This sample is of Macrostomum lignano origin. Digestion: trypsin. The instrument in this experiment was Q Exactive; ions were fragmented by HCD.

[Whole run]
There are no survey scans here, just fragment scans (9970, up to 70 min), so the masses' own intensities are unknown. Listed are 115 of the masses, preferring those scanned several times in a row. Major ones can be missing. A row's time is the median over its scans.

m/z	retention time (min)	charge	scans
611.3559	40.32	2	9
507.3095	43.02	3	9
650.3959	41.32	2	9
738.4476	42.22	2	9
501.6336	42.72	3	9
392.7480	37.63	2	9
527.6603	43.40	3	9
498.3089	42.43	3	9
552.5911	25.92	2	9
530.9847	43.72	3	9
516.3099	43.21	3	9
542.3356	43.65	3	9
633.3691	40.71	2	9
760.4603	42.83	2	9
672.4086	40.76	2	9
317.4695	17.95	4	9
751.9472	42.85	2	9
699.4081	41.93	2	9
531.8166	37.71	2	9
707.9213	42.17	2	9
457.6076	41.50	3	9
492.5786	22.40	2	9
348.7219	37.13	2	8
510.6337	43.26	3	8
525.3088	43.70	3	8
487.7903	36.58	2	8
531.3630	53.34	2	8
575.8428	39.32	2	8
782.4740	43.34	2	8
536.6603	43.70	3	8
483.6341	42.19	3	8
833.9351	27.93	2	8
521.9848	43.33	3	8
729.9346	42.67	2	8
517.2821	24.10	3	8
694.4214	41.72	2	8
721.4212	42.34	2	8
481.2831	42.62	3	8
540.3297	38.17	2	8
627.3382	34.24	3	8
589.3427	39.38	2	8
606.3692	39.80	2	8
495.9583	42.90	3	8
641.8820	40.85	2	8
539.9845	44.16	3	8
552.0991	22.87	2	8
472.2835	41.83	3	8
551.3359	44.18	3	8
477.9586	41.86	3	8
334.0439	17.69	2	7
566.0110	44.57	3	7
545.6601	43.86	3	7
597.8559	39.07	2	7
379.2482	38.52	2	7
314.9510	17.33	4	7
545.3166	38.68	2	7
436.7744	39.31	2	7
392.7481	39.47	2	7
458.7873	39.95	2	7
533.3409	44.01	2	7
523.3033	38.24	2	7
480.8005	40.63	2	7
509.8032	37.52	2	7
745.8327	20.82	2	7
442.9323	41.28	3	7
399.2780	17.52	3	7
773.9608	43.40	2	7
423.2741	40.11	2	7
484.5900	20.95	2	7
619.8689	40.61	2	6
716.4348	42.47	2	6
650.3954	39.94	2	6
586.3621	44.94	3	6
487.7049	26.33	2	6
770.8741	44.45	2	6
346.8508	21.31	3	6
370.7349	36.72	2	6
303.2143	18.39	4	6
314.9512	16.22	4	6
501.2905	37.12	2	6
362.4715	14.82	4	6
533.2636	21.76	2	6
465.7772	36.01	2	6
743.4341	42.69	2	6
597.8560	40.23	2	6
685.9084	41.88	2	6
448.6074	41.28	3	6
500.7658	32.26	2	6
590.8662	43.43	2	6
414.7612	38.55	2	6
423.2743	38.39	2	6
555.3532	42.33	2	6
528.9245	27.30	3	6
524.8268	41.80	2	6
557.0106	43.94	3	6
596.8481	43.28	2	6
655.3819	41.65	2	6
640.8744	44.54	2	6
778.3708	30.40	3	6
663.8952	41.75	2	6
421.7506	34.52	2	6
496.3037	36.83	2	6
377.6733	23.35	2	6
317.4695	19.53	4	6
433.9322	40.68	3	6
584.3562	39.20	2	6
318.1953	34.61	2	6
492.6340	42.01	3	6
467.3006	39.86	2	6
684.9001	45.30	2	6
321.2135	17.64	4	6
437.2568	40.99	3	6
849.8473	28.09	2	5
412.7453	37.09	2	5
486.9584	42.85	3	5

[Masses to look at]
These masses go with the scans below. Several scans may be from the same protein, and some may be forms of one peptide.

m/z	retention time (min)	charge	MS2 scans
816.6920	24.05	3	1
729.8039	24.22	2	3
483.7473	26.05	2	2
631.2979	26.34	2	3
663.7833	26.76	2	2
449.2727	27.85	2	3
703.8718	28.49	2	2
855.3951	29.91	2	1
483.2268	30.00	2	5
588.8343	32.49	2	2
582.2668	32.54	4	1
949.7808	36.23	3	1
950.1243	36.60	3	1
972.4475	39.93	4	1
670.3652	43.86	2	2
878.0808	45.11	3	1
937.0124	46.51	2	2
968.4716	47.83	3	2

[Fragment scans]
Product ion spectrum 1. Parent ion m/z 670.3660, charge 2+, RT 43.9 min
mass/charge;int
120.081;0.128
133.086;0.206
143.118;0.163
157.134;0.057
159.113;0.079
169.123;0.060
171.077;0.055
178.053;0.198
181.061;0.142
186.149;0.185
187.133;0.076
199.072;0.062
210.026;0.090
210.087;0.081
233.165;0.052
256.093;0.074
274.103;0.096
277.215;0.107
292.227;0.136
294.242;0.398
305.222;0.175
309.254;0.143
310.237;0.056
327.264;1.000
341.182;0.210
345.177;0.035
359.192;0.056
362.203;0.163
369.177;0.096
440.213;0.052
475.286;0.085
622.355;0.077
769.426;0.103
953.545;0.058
What each peak is:
* 362.203 = y3
* 475.286 = y4
* 622.355 = y5
* 769.426 = y6
* 953.545 = y8
* 274.103 = b3
* 345.177 = y3-NH3
* 199.072 = b2-H2O
* 256.093 = b3-H2O
* 369.177 = b4-H2O
* 440.213 = b5-H2O
* 120.081 = F immonium
Best match: ESGIAIFFINTK
Confidence: secure, 99%
Source protein: MACPF domain-containing protein (BOX15_Mlig027585g1, A0A267FHC7)

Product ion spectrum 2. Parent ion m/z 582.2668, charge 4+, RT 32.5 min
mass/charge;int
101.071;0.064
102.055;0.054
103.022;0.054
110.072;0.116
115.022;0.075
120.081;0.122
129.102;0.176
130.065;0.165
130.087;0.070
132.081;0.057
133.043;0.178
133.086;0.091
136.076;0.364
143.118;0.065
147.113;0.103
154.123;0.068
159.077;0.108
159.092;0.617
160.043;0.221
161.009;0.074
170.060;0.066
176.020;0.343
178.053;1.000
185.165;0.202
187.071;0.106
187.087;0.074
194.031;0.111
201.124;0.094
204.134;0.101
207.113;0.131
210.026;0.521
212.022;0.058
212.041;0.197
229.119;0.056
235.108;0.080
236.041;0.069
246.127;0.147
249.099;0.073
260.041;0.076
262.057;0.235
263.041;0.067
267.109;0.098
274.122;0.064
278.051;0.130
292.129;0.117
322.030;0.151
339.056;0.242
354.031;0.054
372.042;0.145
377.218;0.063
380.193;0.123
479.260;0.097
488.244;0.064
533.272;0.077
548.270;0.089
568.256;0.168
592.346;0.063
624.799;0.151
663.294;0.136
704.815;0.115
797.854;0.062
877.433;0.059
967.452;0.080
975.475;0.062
What each peak is:
* 147.113 = y1
* 204.134 = y2
* 975.475 = y9
* 488.244 = y9++
* 568.256 = y10++
* 624.799 = y11++
* 704.815 = y12++
* 797.854 = y13++
* 235.108 = b2
* 292.129 = b3
* 533.272 = b5
* 129.102 = y1-H2O
* 130.087 = y1-NH3
* 207.113 = a2
* 101.071 = Q immonium
* 110.072 = H immonium
* 133.043 = C(cam) immonium
* 136.076 = Y immonium
* 159.092 = W immonium
Best match: YAGLQAGAWC[Carbamidomethyl]LC[Carbamidomethyl]GNSYGRHGK
Confidence: probable, 90%
Source protein: WSC domain-containing protein (BOX15_Mlig023419g1, A0A267DDT8)

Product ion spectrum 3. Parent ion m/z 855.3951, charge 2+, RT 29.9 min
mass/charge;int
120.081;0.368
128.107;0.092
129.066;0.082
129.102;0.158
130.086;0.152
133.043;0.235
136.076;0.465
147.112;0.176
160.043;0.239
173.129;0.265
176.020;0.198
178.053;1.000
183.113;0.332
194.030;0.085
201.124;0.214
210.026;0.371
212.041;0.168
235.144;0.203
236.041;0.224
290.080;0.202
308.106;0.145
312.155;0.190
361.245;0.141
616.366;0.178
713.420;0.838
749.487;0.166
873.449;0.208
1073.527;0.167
What each peak is:
* 147.112 = y1
* 361.245 = y3
* 616.366 = y6
* 713.420 = y7
* 873.449 = y8
* 1073.527 = y10
* 201.124 = b2
* 129.102 = y1-H2O
* 130.086 = y1-NH3
* 183.113 = b2-H2O
* 312.155 = b3-H2O
* 173.129 = a2
* 290.080 = int EC[Carbamidomethyl]
* 308.106 = int C[Carbamidomethyl]F
* 120.081 = F immonium
* 133.043 = C(cam) immonium
Best match: VTEC[Carbamidomethyl]FAEC[Carbamidomethyl]PPGTTLK
Confidence: secure, 99%
Source protein: a variant or close relative of MACPF domain-containing protein (BOX15_Mlig027585g1, A0A267FHC7)

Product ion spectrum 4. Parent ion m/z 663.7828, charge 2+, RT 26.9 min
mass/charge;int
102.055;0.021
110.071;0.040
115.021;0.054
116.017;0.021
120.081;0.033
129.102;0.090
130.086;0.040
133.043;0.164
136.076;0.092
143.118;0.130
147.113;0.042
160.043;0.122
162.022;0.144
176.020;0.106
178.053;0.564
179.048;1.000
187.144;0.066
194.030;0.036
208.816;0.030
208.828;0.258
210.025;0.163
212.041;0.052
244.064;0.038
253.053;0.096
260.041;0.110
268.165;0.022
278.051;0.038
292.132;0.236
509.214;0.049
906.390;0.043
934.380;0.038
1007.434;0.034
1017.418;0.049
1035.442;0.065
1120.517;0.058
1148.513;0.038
What each peak is:
* 179.048 = y1
* 292.132 = y2
* 934.380 = b8
* 1035.442 = b9
* 1148.513 = b10
* 1017.418 = b9-H2O
* 509.214 = b9-H2O++
* 102.055 = a1
* 906.390 = a8
* 1007.434 = a9
* 1120.517 = a10
* 133.043 = C(cam) immonium
Best match: EGC[Carbamidomethyl]C[Carbamidomethyl]RSLATLC[Carbamidomethyl]
Confidence: favoured, 70%
Source protein: Peptidase M12B domain-containing protein (A0A1I8JL24), if the peptide is right

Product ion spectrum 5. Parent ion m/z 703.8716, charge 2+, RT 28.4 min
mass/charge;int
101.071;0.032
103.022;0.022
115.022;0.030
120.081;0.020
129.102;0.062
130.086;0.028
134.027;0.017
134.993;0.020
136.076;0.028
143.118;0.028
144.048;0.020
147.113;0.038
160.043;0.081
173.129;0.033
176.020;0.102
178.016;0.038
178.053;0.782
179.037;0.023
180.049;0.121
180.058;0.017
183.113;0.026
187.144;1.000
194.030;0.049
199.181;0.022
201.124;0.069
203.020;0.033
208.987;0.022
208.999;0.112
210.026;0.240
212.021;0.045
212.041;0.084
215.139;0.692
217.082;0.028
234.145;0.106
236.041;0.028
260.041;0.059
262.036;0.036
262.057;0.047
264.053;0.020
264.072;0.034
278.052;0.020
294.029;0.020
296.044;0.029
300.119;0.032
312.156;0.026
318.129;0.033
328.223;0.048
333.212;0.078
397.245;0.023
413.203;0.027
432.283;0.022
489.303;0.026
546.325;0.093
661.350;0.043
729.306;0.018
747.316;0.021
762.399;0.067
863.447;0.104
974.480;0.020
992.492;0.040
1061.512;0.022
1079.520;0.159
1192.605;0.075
What each peak is:
* 147.113 = y1
* 234.145 = y2
* 333.212 = y3
* 432.283 = y4
* 489.303 = y5
* 546.325 = y6
* 661.350 = y7
* 762.399 = y8
* 863.447 = y9
* 992.492 = y10
* 1079.520 = y11
* 1192.605 = y12
* 215.139 = b2
* 328.223 = b3
* 129.102 = y1-H2O
* 130.086 = y1-NH3
* 974.480 = y10-H2O
* 1061.512 = y11-H2O
* 397.245 = b4-H2O
* 187.144 = a2
* 173.129 = int IS-CO
* 183.113 = int IS-H2O
* 201.124 = int IS
* 217.082 = int SE
* 300.119 = int SET-H2O
* 318.129 = int SET
Best match: TLISETTDGGVVSK
Confidence: secure, 99%
Source protein: Zonadhesin (A0A1I8GP21)

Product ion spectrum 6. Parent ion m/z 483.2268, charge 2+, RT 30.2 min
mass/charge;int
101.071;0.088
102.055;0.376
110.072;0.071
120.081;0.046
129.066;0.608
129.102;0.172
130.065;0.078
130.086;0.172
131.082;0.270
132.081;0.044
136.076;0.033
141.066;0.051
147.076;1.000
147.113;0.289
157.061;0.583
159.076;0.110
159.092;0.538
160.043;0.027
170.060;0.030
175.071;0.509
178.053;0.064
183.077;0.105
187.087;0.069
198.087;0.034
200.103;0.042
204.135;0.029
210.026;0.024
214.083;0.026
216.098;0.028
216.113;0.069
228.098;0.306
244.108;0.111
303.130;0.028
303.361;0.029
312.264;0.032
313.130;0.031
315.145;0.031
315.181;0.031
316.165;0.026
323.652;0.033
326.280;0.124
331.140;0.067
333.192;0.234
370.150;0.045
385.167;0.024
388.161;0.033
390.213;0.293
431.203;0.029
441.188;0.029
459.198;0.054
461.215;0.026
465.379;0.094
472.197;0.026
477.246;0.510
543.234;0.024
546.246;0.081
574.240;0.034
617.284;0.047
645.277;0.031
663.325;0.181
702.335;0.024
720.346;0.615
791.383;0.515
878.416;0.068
What each peak is:
* 147.113 = y1
* 333.192 = y2
* 390.213 = y3
* 477.246 = y4
* 663.325 = y5
* 720.346 = y6
* 791.383 = y7
* 878.416 = y8
* 175.071 = b2
* 303.130 = b4
* 129.102 = y1-H2O
* 130.086 = y1-NH3
* 315.181 = y2-H2O
* 316.165 = y2-NH3
* 323.652 = y5-NH3++
* 702.335 = y6-H2O
* 157.061 = b2-H2O
* 228.098 = b3-H2O
* 147.076 = a2
* 101.071 = int AG-CO
* 129.066 = int AG
* 131.082 = int SA-CO
* 141.066 = int SA-H2O
* 159.076 = int SA
* 198.087 = int SAG-H2O
* 216.098 = int SAG
* 216.113 = int GW-CO
* 244.108 = int GW
* 313.130 = int GWS-H2O
* 315.145 = int AGW
* 331.140 = int GWS
* 388.161 = int GWSG
* 159.092 = W immonium
Best match: SSAGWSGWK
Confidence: secure, 99%
Source protein: Zonadhesin (A0A1I8GP21)

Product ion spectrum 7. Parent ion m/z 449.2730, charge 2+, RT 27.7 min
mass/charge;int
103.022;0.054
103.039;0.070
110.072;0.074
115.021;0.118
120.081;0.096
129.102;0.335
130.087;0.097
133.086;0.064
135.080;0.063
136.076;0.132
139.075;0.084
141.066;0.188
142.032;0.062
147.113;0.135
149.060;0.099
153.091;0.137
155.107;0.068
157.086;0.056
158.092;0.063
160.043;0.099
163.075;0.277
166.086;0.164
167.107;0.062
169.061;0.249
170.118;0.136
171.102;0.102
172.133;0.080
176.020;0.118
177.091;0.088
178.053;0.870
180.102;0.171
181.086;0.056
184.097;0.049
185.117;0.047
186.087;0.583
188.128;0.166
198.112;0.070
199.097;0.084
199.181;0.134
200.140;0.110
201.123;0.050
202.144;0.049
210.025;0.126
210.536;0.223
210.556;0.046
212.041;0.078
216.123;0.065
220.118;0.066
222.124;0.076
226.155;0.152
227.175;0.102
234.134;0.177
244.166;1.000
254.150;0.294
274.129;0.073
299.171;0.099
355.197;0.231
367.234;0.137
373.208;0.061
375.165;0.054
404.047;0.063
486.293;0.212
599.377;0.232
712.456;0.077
What each peak is:
* 147.113 = y1
* 244.166 = y2
* 373.208 = y3
* 486.293 = y4
* 599.377 = y5
* 712.456 = y6
* 186.087 = b2
* 299.171 = b3
* 129.102 = y1-H2O
* 130.087 = y1-NH3
* 226.155 = y2-H2O
* 355.197 = y3-H2O
* 169.061 = b2-NH3
* 158.092 = a2
Best match: ANILIEPK
Confidence: secure, 99%
Source protein: MACPF domain-containing protein (BOX15_Mlig027585g1, A0A267FHC7)

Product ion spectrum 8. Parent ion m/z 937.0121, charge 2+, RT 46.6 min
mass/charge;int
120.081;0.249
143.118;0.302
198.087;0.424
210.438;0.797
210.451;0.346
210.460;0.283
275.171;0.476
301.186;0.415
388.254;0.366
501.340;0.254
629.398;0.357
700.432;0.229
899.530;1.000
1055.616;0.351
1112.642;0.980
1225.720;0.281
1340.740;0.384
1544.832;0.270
What each peak is:
* 275.171 = y3
* 388.254 = y4
* 501.340 = y5
* 629.398 = y7
* 700.432 = y8
* 899.530 = y11
* 1055.616 = y13
* 1112.642 = y14
* 1225.720 = y15
* 1340.740 = y16
* 1544.832 = y18
* 198.087 = b3-H2O
* 120.081 = F immonium
Best match: ASGIGFDLGGVGAAAGALIGAK
Confidence: secure, 99%
Source protein: MACPF domain-containing protein (BOX15_Mlig027585g1, A0A267FHC7)

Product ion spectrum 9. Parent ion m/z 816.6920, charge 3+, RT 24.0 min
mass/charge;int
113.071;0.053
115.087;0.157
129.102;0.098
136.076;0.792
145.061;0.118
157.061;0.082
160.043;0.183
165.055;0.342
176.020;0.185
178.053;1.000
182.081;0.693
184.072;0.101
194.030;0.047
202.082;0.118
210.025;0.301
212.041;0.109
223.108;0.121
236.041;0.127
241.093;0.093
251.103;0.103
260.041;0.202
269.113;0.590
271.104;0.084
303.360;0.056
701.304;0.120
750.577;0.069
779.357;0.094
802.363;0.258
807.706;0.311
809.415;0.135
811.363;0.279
What each peak is: none made
Best match: no peptide assigned

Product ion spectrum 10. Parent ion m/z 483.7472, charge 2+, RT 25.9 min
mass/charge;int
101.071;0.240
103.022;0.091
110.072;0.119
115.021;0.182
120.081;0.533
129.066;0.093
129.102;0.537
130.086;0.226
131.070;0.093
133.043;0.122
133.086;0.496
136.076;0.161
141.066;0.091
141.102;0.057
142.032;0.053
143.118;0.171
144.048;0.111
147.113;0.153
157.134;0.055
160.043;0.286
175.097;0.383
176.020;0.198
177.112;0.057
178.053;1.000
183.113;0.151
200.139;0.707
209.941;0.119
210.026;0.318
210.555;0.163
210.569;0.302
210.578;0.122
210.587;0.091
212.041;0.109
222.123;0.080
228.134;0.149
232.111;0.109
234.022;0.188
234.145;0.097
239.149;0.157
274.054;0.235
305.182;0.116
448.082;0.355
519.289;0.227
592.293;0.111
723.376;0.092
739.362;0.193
What each peak is:
* 147.113 = y1
* 234.145 = y2
* 305.182 = y3
* 592.293 = y6
* 739.362 = y7
* 228.134 = b2
* 129.102 = y1-H2O
* 130.086 = y1-NH3
* 200.139 = a2
* 120.081 = F immonium
Best match: NLFASEASK
Confidence: probable, 85%
Source protein: MACPF domain-containing protein (BOX15_Mlig027585g1, A0A267FHC7)

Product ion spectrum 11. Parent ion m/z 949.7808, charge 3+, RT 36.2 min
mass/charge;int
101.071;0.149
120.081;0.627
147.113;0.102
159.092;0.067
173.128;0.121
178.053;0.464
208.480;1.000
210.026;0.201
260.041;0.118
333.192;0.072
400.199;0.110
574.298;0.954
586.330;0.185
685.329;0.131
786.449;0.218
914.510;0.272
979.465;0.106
What each peak is:
* 147.113 = y1
* 333.192 = y2
* 574.298 = y5
* 979.465 = y8
* 586.330 = b6
* 786.449 = b8
* 914.510 = b9
* 685.329 = y6-NH3
* 101.071 = a2
* 120.081 = F immonium
* 159.092 = W immonium
Best match: AGTRTVSLQSDQGFN[Deamidated]GFTNYQPSGWK
Confidence: probable, 85%
Source protein: MACPF domain-containing protein (BOX15_Mlig027585g1, A0A267FHC7)

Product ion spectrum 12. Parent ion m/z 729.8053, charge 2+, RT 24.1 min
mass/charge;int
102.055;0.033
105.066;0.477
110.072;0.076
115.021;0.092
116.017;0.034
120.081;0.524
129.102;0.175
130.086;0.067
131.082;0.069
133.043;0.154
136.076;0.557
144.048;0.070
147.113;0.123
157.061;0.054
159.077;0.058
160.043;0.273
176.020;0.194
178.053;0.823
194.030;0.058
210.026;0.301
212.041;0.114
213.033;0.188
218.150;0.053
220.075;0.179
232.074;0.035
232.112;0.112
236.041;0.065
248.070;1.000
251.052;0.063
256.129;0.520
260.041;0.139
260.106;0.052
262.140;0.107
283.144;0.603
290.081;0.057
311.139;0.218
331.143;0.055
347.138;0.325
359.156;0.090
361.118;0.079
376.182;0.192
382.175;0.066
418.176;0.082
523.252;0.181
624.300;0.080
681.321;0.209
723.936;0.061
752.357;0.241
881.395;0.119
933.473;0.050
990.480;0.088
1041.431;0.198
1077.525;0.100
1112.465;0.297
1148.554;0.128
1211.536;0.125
What each peak is:
* 147.113 = y1
* 262.140 = y2
* 376.182 = y3
* 523.252 = y4
* 624.300 = y5
* 681.321 = y6
* 752.357 = y7
* 881.395 = y8
* 1041.431 = y9
* 1112.465 = y10
* 1211.536 = y11
* 248.070 = b2
* 347.138 = b3
* 418.176 = b4
* 129.102 = y1-H2O
* 130.086 = y1-NH3
* 359.156 = y3-NH3
* 220.075 = a2
* 331.143 = int C[Carbamidomethyl]VA
* 361.118 = int AC[Carbamidomethyl]E
* 102.055 = E immonium
* 120.081 = F immonium
* 133.043 = C(cam) immonium
Best match: SC[Carbamidomethyl]VAC[Carbamidomethyl]EAGTFNDK
Confidence: secure, 99%
Source protein: MACPF domain-containing protein (BOX15_Mlig027585g1, A0A267FHC7)

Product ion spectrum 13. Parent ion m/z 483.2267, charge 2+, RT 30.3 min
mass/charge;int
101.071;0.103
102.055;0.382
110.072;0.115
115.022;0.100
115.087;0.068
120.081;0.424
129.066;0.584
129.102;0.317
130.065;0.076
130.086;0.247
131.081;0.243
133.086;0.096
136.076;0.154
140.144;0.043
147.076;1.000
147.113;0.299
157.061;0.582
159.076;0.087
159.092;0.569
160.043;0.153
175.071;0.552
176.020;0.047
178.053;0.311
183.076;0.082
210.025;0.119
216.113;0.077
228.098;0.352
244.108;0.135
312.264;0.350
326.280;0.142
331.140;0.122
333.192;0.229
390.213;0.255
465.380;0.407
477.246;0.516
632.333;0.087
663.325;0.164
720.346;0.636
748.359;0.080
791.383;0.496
Same precursor as scan 6 and at about the same time. Shared peaks include that scan's b2, y1, y2, y3, y4, y5, y6 and y7.
What each peak is:
* 147.113 = y1
* 333.192 = y2
* 390.213 = y3
* 477.246 = y4
* 663.325 = y5
* 720.346 = y6
* 791.383 = y7
* 175.071 = b2
* 129.102 = y1-H2O
* 130.086 = y1-NH3
* 157.061 = b2-H2O
* 228.098 = b3-H2O
* 147.076 = a2
* 101.071 = int AG-CO
* 129.066 = int AG
* 131.081 = int SA-CO
* 159.076 = int SA
* 216.113 = int GW-CO
* 244.108 = int GW
* 331.140 = int GWS
* 159.092 = W immonium
Best match: SSAGWSGWK
Confidence: secure, 99%
Source protein: Zonadhesin (A0A1I8GP21)

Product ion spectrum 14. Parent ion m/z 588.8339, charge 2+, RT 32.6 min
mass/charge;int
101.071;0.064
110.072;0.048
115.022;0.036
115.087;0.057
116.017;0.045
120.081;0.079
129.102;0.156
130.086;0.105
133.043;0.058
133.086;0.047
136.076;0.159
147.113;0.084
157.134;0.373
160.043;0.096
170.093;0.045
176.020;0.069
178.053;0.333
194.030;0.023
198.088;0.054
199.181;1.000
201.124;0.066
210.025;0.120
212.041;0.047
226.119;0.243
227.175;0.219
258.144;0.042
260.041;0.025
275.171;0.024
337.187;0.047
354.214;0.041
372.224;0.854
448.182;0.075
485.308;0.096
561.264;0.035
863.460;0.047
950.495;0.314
What each peak is:
* 147.113 = y1
* 275.171 = y2
* 372.224 = y3
* 485.308 = y4
* 863.460 = y8
* 950.495 = y9
* 227.175 = b2
* 129.102 = y1-H2O
* 130.086 = y1-NH3
* 258.144 = y2-NH3
* 354.214 = y3-H2O
* 199.181 = a2
* 201.124 = int IS
* 226.119 = int PQ
* 101.071 = Q immonium
* 120.081 = F immonium
Best match: IISGSSFLPQK
Confidence: secure, 98%
Source protein: MACPF domain-containing protein (BOX15_Mlig027585g1, A0A267FHC7)

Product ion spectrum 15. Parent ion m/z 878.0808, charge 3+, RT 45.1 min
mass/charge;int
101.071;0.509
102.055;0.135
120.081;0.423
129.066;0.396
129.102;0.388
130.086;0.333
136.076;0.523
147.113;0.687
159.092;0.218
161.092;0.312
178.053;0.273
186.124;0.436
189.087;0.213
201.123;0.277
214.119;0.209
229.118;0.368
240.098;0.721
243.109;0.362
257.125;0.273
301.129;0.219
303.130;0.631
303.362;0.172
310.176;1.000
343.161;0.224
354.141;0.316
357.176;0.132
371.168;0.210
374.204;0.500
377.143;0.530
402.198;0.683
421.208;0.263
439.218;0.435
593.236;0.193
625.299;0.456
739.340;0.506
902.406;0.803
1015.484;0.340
What each peak is:
* 147.113 = y1
* 310.176 = y2
* 439.218 = y3
* 625.299 = y4
* 739.340 = y5
* 902.406 = y6
* 1015.484 = y7
* 189.087 = b2
* 303.130 = b3
* 402.198 = b4
* 129.102 = y1-H2O
* 130.086 = y1-NH3
* 421.208 = y3-H2O
* 161.092 = a2
* 374.204 = a4
* 186.124 = int NV-CO
* 201.123 = int DI-CO
* 214.119 = int NV
* 229.118 = int DI
* 243.109 = int QN
* 257.125 = int QQ
* 301.129 = int NW
* 343.161 = int NDI
* 357.176 = int VEQ
* 371.168 = int QQN
* 377.143 = int FND
* 593.236 = int YNWE
* 101.071 = Q immonium
* 102.055 = E immonium
* 120.081 = F immonium
* 136.076 = Y immonium
* 159.092 = W immonium
Best match: TSNVFNDIVEQQNQLYNWEYK
Confidence: secure, 99%
Source protein: Zonadhesin (A0A1I8GP21)

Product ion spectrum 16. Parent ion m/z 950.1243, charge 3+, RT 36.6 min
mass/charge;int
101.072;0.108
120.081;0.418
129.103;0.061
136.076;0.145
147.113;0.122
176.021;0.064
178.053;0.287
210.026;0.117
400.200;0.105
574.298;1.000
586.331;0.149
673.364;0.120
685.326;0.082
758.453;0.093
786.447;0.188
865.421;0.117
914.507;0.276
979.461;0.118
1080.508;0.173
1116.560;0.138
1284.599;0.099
What each peak is:
* 147.113 = y1
* 574.298 = y5
* 865.421 = y7
* 979.461 = y8
* 1080.508 = y9
* 1284.599 = y11
* 586.331 = b6
* 673.364 = b7
* 786.447 = b8
* 914.507 = b9
* 1116.560 = b11
* 129.103 = y1-H2O
* 685.326 = y6-NH3
* 101.072 = a2
* 758.453 = a8
* 120.081 = F immonium
* 136.076 = Y immonium
Best match: AGTRTVSLQSDQGFNGFTNYQPSGWK at M+2
Confidence: probable, 85%
Source protein: MACPF domain-containing protein (BOX15_Mlig027585g1, A0A267FHC7)

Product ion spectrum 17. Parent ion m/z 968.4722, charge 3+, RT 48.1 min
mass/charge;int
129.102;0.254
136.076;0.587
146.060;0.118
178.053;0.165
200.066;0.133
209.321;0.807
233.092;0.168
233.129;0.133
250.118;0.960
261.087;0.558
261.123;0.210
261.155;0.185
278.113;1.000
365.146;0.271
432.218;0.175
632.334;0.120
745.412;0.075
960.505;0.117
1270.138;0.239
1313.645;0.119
What each peak is: none made
Best match: no confident match

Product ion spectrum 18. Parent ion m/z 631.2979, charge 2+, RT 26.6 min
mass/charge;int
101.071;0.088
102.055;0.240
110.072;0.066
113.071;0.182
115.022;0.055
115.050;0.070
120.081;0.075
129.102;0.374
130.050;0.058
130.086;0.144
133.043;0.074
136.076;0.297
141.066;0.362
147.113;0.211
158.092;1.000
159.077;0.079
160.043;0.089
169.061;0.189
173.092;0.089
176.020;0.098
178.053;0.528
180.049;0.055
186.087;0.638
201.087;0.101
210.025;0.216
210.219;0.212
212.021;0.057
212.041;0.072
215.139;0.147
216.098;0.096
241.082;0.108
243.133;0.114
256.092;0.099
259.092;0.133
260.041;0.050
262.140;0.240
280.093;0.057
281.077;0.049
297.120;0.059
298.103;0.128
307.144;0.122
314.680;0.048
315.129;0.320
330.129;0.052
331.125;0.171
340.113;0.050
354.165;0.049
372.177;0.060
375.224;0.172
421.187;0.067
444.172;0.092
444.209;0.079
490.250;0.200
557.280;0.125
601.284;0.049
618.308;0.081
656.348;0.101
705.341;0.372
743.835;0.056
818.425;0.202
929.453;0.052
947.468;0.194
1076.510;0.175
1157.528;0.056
What each peak is:
* 147.113 = y1
* 262.140 = y2
* 375.224 = y3
* 490.250 = y4
* 618.308 = y5
* 705.341 = y6
* 818.425 = y7
* 947.468 = y8
* 1076.510 = y9
* 186.087 = b2
* 315.129 = b3
* 444.172 = b4
* 129.102 = y1-H2O
* 130.086 = y1-NH3
* 601.284 = y5-NH3
* 929.453 = y8-H2O
* 169.061 = b2-NH3
* 297.120 = b3-H2O
* 298.103 = b3-NH3
* 158.092 = a2
* 173.092 = int AE-CO
* 201.087 = int AE
* 215.139 = int EL-CO
* 216.098 = int SQ
* 241.082 = int EE-H2O
* 243.133 = int EL
* 259.092 = int EE
* 330.129 = int AEE
* 331.125 = int SQD
* 354.165 = int EEL-H2O
* 372.177 = int EEL
* 444.209 = int LSQD
* 101.071 = Q immonium
* 102.055 = E immonium
Best match: NAEELSQDLDK
Confidence: secure, 99%
Source protein: Uncharacterized protein (BOX15_Mlig022408g2, A0A267GLT0)

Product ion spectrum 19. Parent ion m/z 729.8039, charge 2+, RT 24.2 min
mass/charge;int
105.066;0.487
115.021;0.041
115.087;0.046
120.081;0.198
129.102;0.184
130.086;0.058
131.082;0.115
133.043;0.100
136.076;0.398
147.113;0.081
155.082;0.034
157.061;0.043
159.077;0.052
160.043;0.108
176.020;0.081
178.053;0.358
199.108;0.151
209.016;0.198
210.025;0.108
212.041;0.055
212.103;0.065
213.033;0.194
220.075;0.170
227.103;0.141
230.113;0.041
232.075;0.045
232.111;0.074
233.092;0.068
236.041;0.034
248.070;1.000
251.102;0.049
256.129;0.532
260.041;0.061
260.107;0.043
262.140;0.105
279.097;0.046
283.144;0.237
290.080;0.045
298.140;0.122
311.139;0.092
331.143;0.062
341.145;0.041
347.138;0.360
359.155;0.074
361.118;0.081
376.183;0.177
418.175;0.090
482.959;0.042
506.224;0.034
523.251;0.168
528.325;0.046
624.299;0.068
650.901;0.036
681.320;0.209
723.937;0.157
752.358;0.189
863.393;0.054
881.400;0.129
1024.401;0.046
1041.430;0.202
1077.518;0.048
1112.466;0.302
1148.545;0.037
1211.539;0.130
The same precursor as scan 12 and at about the same time. Shared peaks include that scan's y4, y5, y6, y7, y8, y9, y10 and y11.
What each peak is:
* 147.113 = y1
* 262.140 = y2
* 376.183 = y3
* 523.251 = y4
* 624.299 = y5
* 681.320 = y6
* 752.358 = y7
* 881.400 = y8
* 1041.430 = y9
* 1112.466 = y10
* 1211.539 = y11
* 248.070 = b2
* 347.138 = b3
* 418.175 = b4
* 129.102 = y1-H2O
* 130.086 = y1-NH3
* 359.155 = y3-NH3
* 506.224 = y4-NH3
* 863.393 = y8-H2O
* 1024.401 = y9-NH3
* 220.075 = a2
* 131.082 = int GT-CO
* 159.077 = int GT
* 212.103 = int AGT-H2O
* 230.113 = int AGT
* 232.075 = int AC[Carbamidomethyl]
* 232.111 = int C[Carbamidomethyl]V-CO
* 260.107 = int C[Carbamidomethyl]V
* 290.080 = int C[Carbamidomethyl]E
* 331.143 = int C[Carbamidomethyl]VA
* 361.118 = int AC[Carbamidomethyl]E
* 120.081 = F immonium
* 133.043 = C(cam) immonium
Best match: SC[Carbamidomethyl]VAC[Carbamidomethyl]EAGTFNDK
Confidence: secure, 99%
Source protein: MACPF domain-containing protein (BOX15_Mlig027585g1, A0A267FHC7)

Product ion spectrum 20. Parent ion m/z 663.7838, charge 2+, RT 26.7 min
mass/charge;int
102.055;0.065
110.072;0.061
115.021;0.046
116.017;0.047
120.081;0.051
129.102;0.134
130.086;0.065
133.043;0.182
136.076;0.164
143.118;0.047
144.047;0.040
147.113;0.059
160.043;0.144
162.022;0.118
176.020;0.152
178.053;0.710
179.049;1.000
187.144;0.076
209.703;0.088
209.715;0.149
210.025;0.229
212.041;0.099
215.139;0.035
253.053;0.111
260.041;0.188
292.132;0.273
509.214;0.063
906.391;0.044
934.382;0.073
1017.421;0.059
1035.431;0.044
What each peak is:
* 179.049 = y1
* 292.132 = y2
* 934.382 = b8
* 1035.431 = b9
* 1017.421 = b9-H2O
* 509.214 = b9-H2O++
* 102.055 = a1
* 906.391 = a8
* 133.043 = C(cam) immonium
Best match: EGC[Carbamidomethyl]C[Carbamidomethyl]RSLATLC[Carbamidomethyl]
Confidence: favoured, 80%
Source protein: Peptidase M12B domain-containing protein (A0A1I8JL24), if the peptide is right

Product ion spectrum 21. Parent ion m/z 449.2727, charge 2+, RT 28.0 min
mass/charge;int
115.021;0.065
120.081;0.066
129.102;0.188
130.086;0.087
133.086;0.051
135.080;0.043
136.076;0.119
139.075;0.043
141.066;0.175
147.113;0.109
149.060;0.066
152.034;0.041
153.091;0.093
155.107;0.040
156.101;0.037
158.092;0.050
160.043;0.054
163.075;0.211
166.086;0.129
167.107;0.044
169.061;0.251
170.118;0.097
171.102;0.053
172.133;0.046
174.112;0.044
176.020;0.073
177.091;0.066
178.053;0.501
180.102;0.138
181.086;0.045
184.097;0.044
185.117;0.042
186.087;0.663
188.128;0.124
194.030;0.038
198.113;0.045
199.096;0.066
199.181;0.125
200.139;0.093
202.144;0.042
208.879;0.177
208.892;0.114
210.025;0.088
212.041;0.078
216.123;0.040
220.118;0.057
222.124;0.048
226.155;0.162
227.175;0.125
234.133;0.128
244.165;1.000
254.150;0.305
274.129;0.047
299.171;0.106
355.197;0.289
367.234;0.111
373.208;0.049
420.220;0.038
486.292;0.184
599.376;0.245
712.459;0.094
The same precursor as scan 7 and at about the same time. Recurring here: scan 7's b2, b3, y1, y2, y3, y4, y5 and y6.
What each peak is:
* 147.113 = y1
* 244.165 = y2
* 373.208 = y3
* 486.292 = y4
* 599.376 = y5
* 712.459 = y6
* 186.087 = b2
* 299.171 = b3
* 129.102 = y1-H2O
* 130.086 = y1-NH3
* 226.155 = y2-H2O
* 355.197 = y3-H2O
* 169.061 = b2-NH3
* 158.092 = a2
* 199.181 = int IL-CO
* 227.175 = int IL
Best match: ANILIEPK
Confidence: secure, 99%
Source protein: MACPF domain-containing protein (BOX15_Mlig027585g1, A0A267FHC7)

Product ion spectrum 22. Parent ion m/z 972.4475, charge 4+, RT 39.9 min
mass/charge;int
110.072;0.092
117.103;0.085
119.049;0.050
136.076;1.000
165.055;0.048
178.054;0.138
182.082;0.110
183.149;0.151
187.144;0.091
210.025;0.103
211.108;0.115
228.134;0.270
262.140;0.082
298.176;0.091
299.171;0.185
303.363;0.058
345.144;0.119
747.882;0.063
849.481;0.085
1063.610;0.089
What each peak is: none made
Best match: no reliable match

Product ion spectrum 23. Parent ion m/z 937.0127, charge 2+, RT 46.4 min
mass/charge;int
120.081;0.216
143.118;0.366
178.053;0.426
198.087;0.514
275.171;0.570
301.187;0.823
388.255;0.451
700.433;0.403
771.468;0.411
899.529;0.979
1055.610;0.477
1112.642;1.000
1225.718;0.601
The same precursor as scan 8 and at about the same time. The peaks in common include that scan's y3, y4, y8, y11, y13, y14 and y15.
What each peak is:
* 275.171 = y3
* 388.255 = y4
* 700.433 = y8
* 771.468 = y9
* 899.529 = y11
* 1055.610 = y13
* 1112.642 = y14
* 1225.718 = y15
* 198.087 = b3-H2O
* 120.081 = F immonium
Best match: ASGIGFDLGGVGAAAGALIGAK
Confidence: probable, 90%
Source protein: MACPF domain-containing protein (BOX15_Mlig027585g1, A0A267FHC7)

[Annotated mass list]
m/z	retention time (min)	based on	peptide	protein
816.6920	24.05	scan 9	not assigned	-
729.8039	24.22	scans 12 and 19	SC[Carbamidomethyl]VAC[Carbamidomethyl]EAGTFNDK	MACPF domain-containing protein (A0A267FHC7)
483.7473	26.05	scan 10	NLFASEASK	MACPF domain-containing protein (A0A267FHC7)
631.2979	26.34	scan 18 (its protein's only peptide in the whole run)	NAEELSQDLDK	Uncharacterized protein (A0A267GLT0) (rests on one peptide)
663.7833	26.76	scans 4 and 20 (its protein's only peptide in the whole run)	EGC[Carbamidomethyl]C[Carbamidomethyl]RSLATLC[Carbamidomethyl] (uncertain)	Peptidase M12B domain-containing protein (A0A1I8JL24), if the peptide is right (rests on one peptide)
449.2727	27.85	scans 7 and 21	ANILIEPK	MACPF domain-containing protein (A0A267FHC7)
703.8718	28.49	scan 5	TLISETTDGGVVSK	Zonadhesin (A0A1I8GP21)
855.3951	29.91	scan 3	VTEC[Carbamidomethyl]FAEC[Carbamidomethyl]PPGTTLK	a variant or close relative of MACPF domain-containing protein (A0A267FHC7)
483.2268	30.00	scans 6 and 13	SSAGWSGWK	Zonadhesin (A0A1I8GP21)
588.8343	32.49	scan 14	IISGSSFLPQK	MACPF domain-containing protein (A0A267FHC7)
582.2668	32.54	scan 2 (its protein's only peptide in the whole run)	YAGLQAGAWC[Carbamidomethyl]LC[Carbamidomethyl]GNSYGRHGK	WSC domain-containing protein (A0A267DDT8) (rests on one peptide)
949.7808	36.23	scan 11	AGTRTVSLQSDQGFN[Deamidated]GFTNYQPSGWK	MACPF domain-containing protein (A0A267FHC7)
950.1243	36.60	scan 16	AGTRTVSLQSDQGFNGFTNYQPSGWK at M+2	MACPF domain-containing protein (A0A267FHC7)
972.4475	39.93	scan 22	not assigned	-
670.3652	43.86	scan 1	ESGIAIFFINTK	MACPF domain-containing protein (A0A267FHC7)
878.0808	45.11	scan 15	TSNVFNDIVEQQNQLYNWEYK	Zonadhesin (A0A1I8GP21)
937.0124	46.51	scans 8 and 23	ASGIGFDLGGVGAAAGALIGAK	MACPF domain-containing protein (A0A267FHC7)
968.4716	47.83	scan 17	not assigned	-

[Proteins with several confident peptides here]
- Scans 1, 3, 7, 8, 10, 11, 12, 14, 16, 19, 21 and 23: 8 peptides of MACPF domain-containing protein (BOX15_Mlig027585g1, A0A267FHC7) or of its close relatives.
- Scans 5, 6, 13 and 15: 3 peptides of Zonadhesin (A0A1I8GP21). These scans cover residues 2413-2447 and 2456-2464 of its 2498 residues.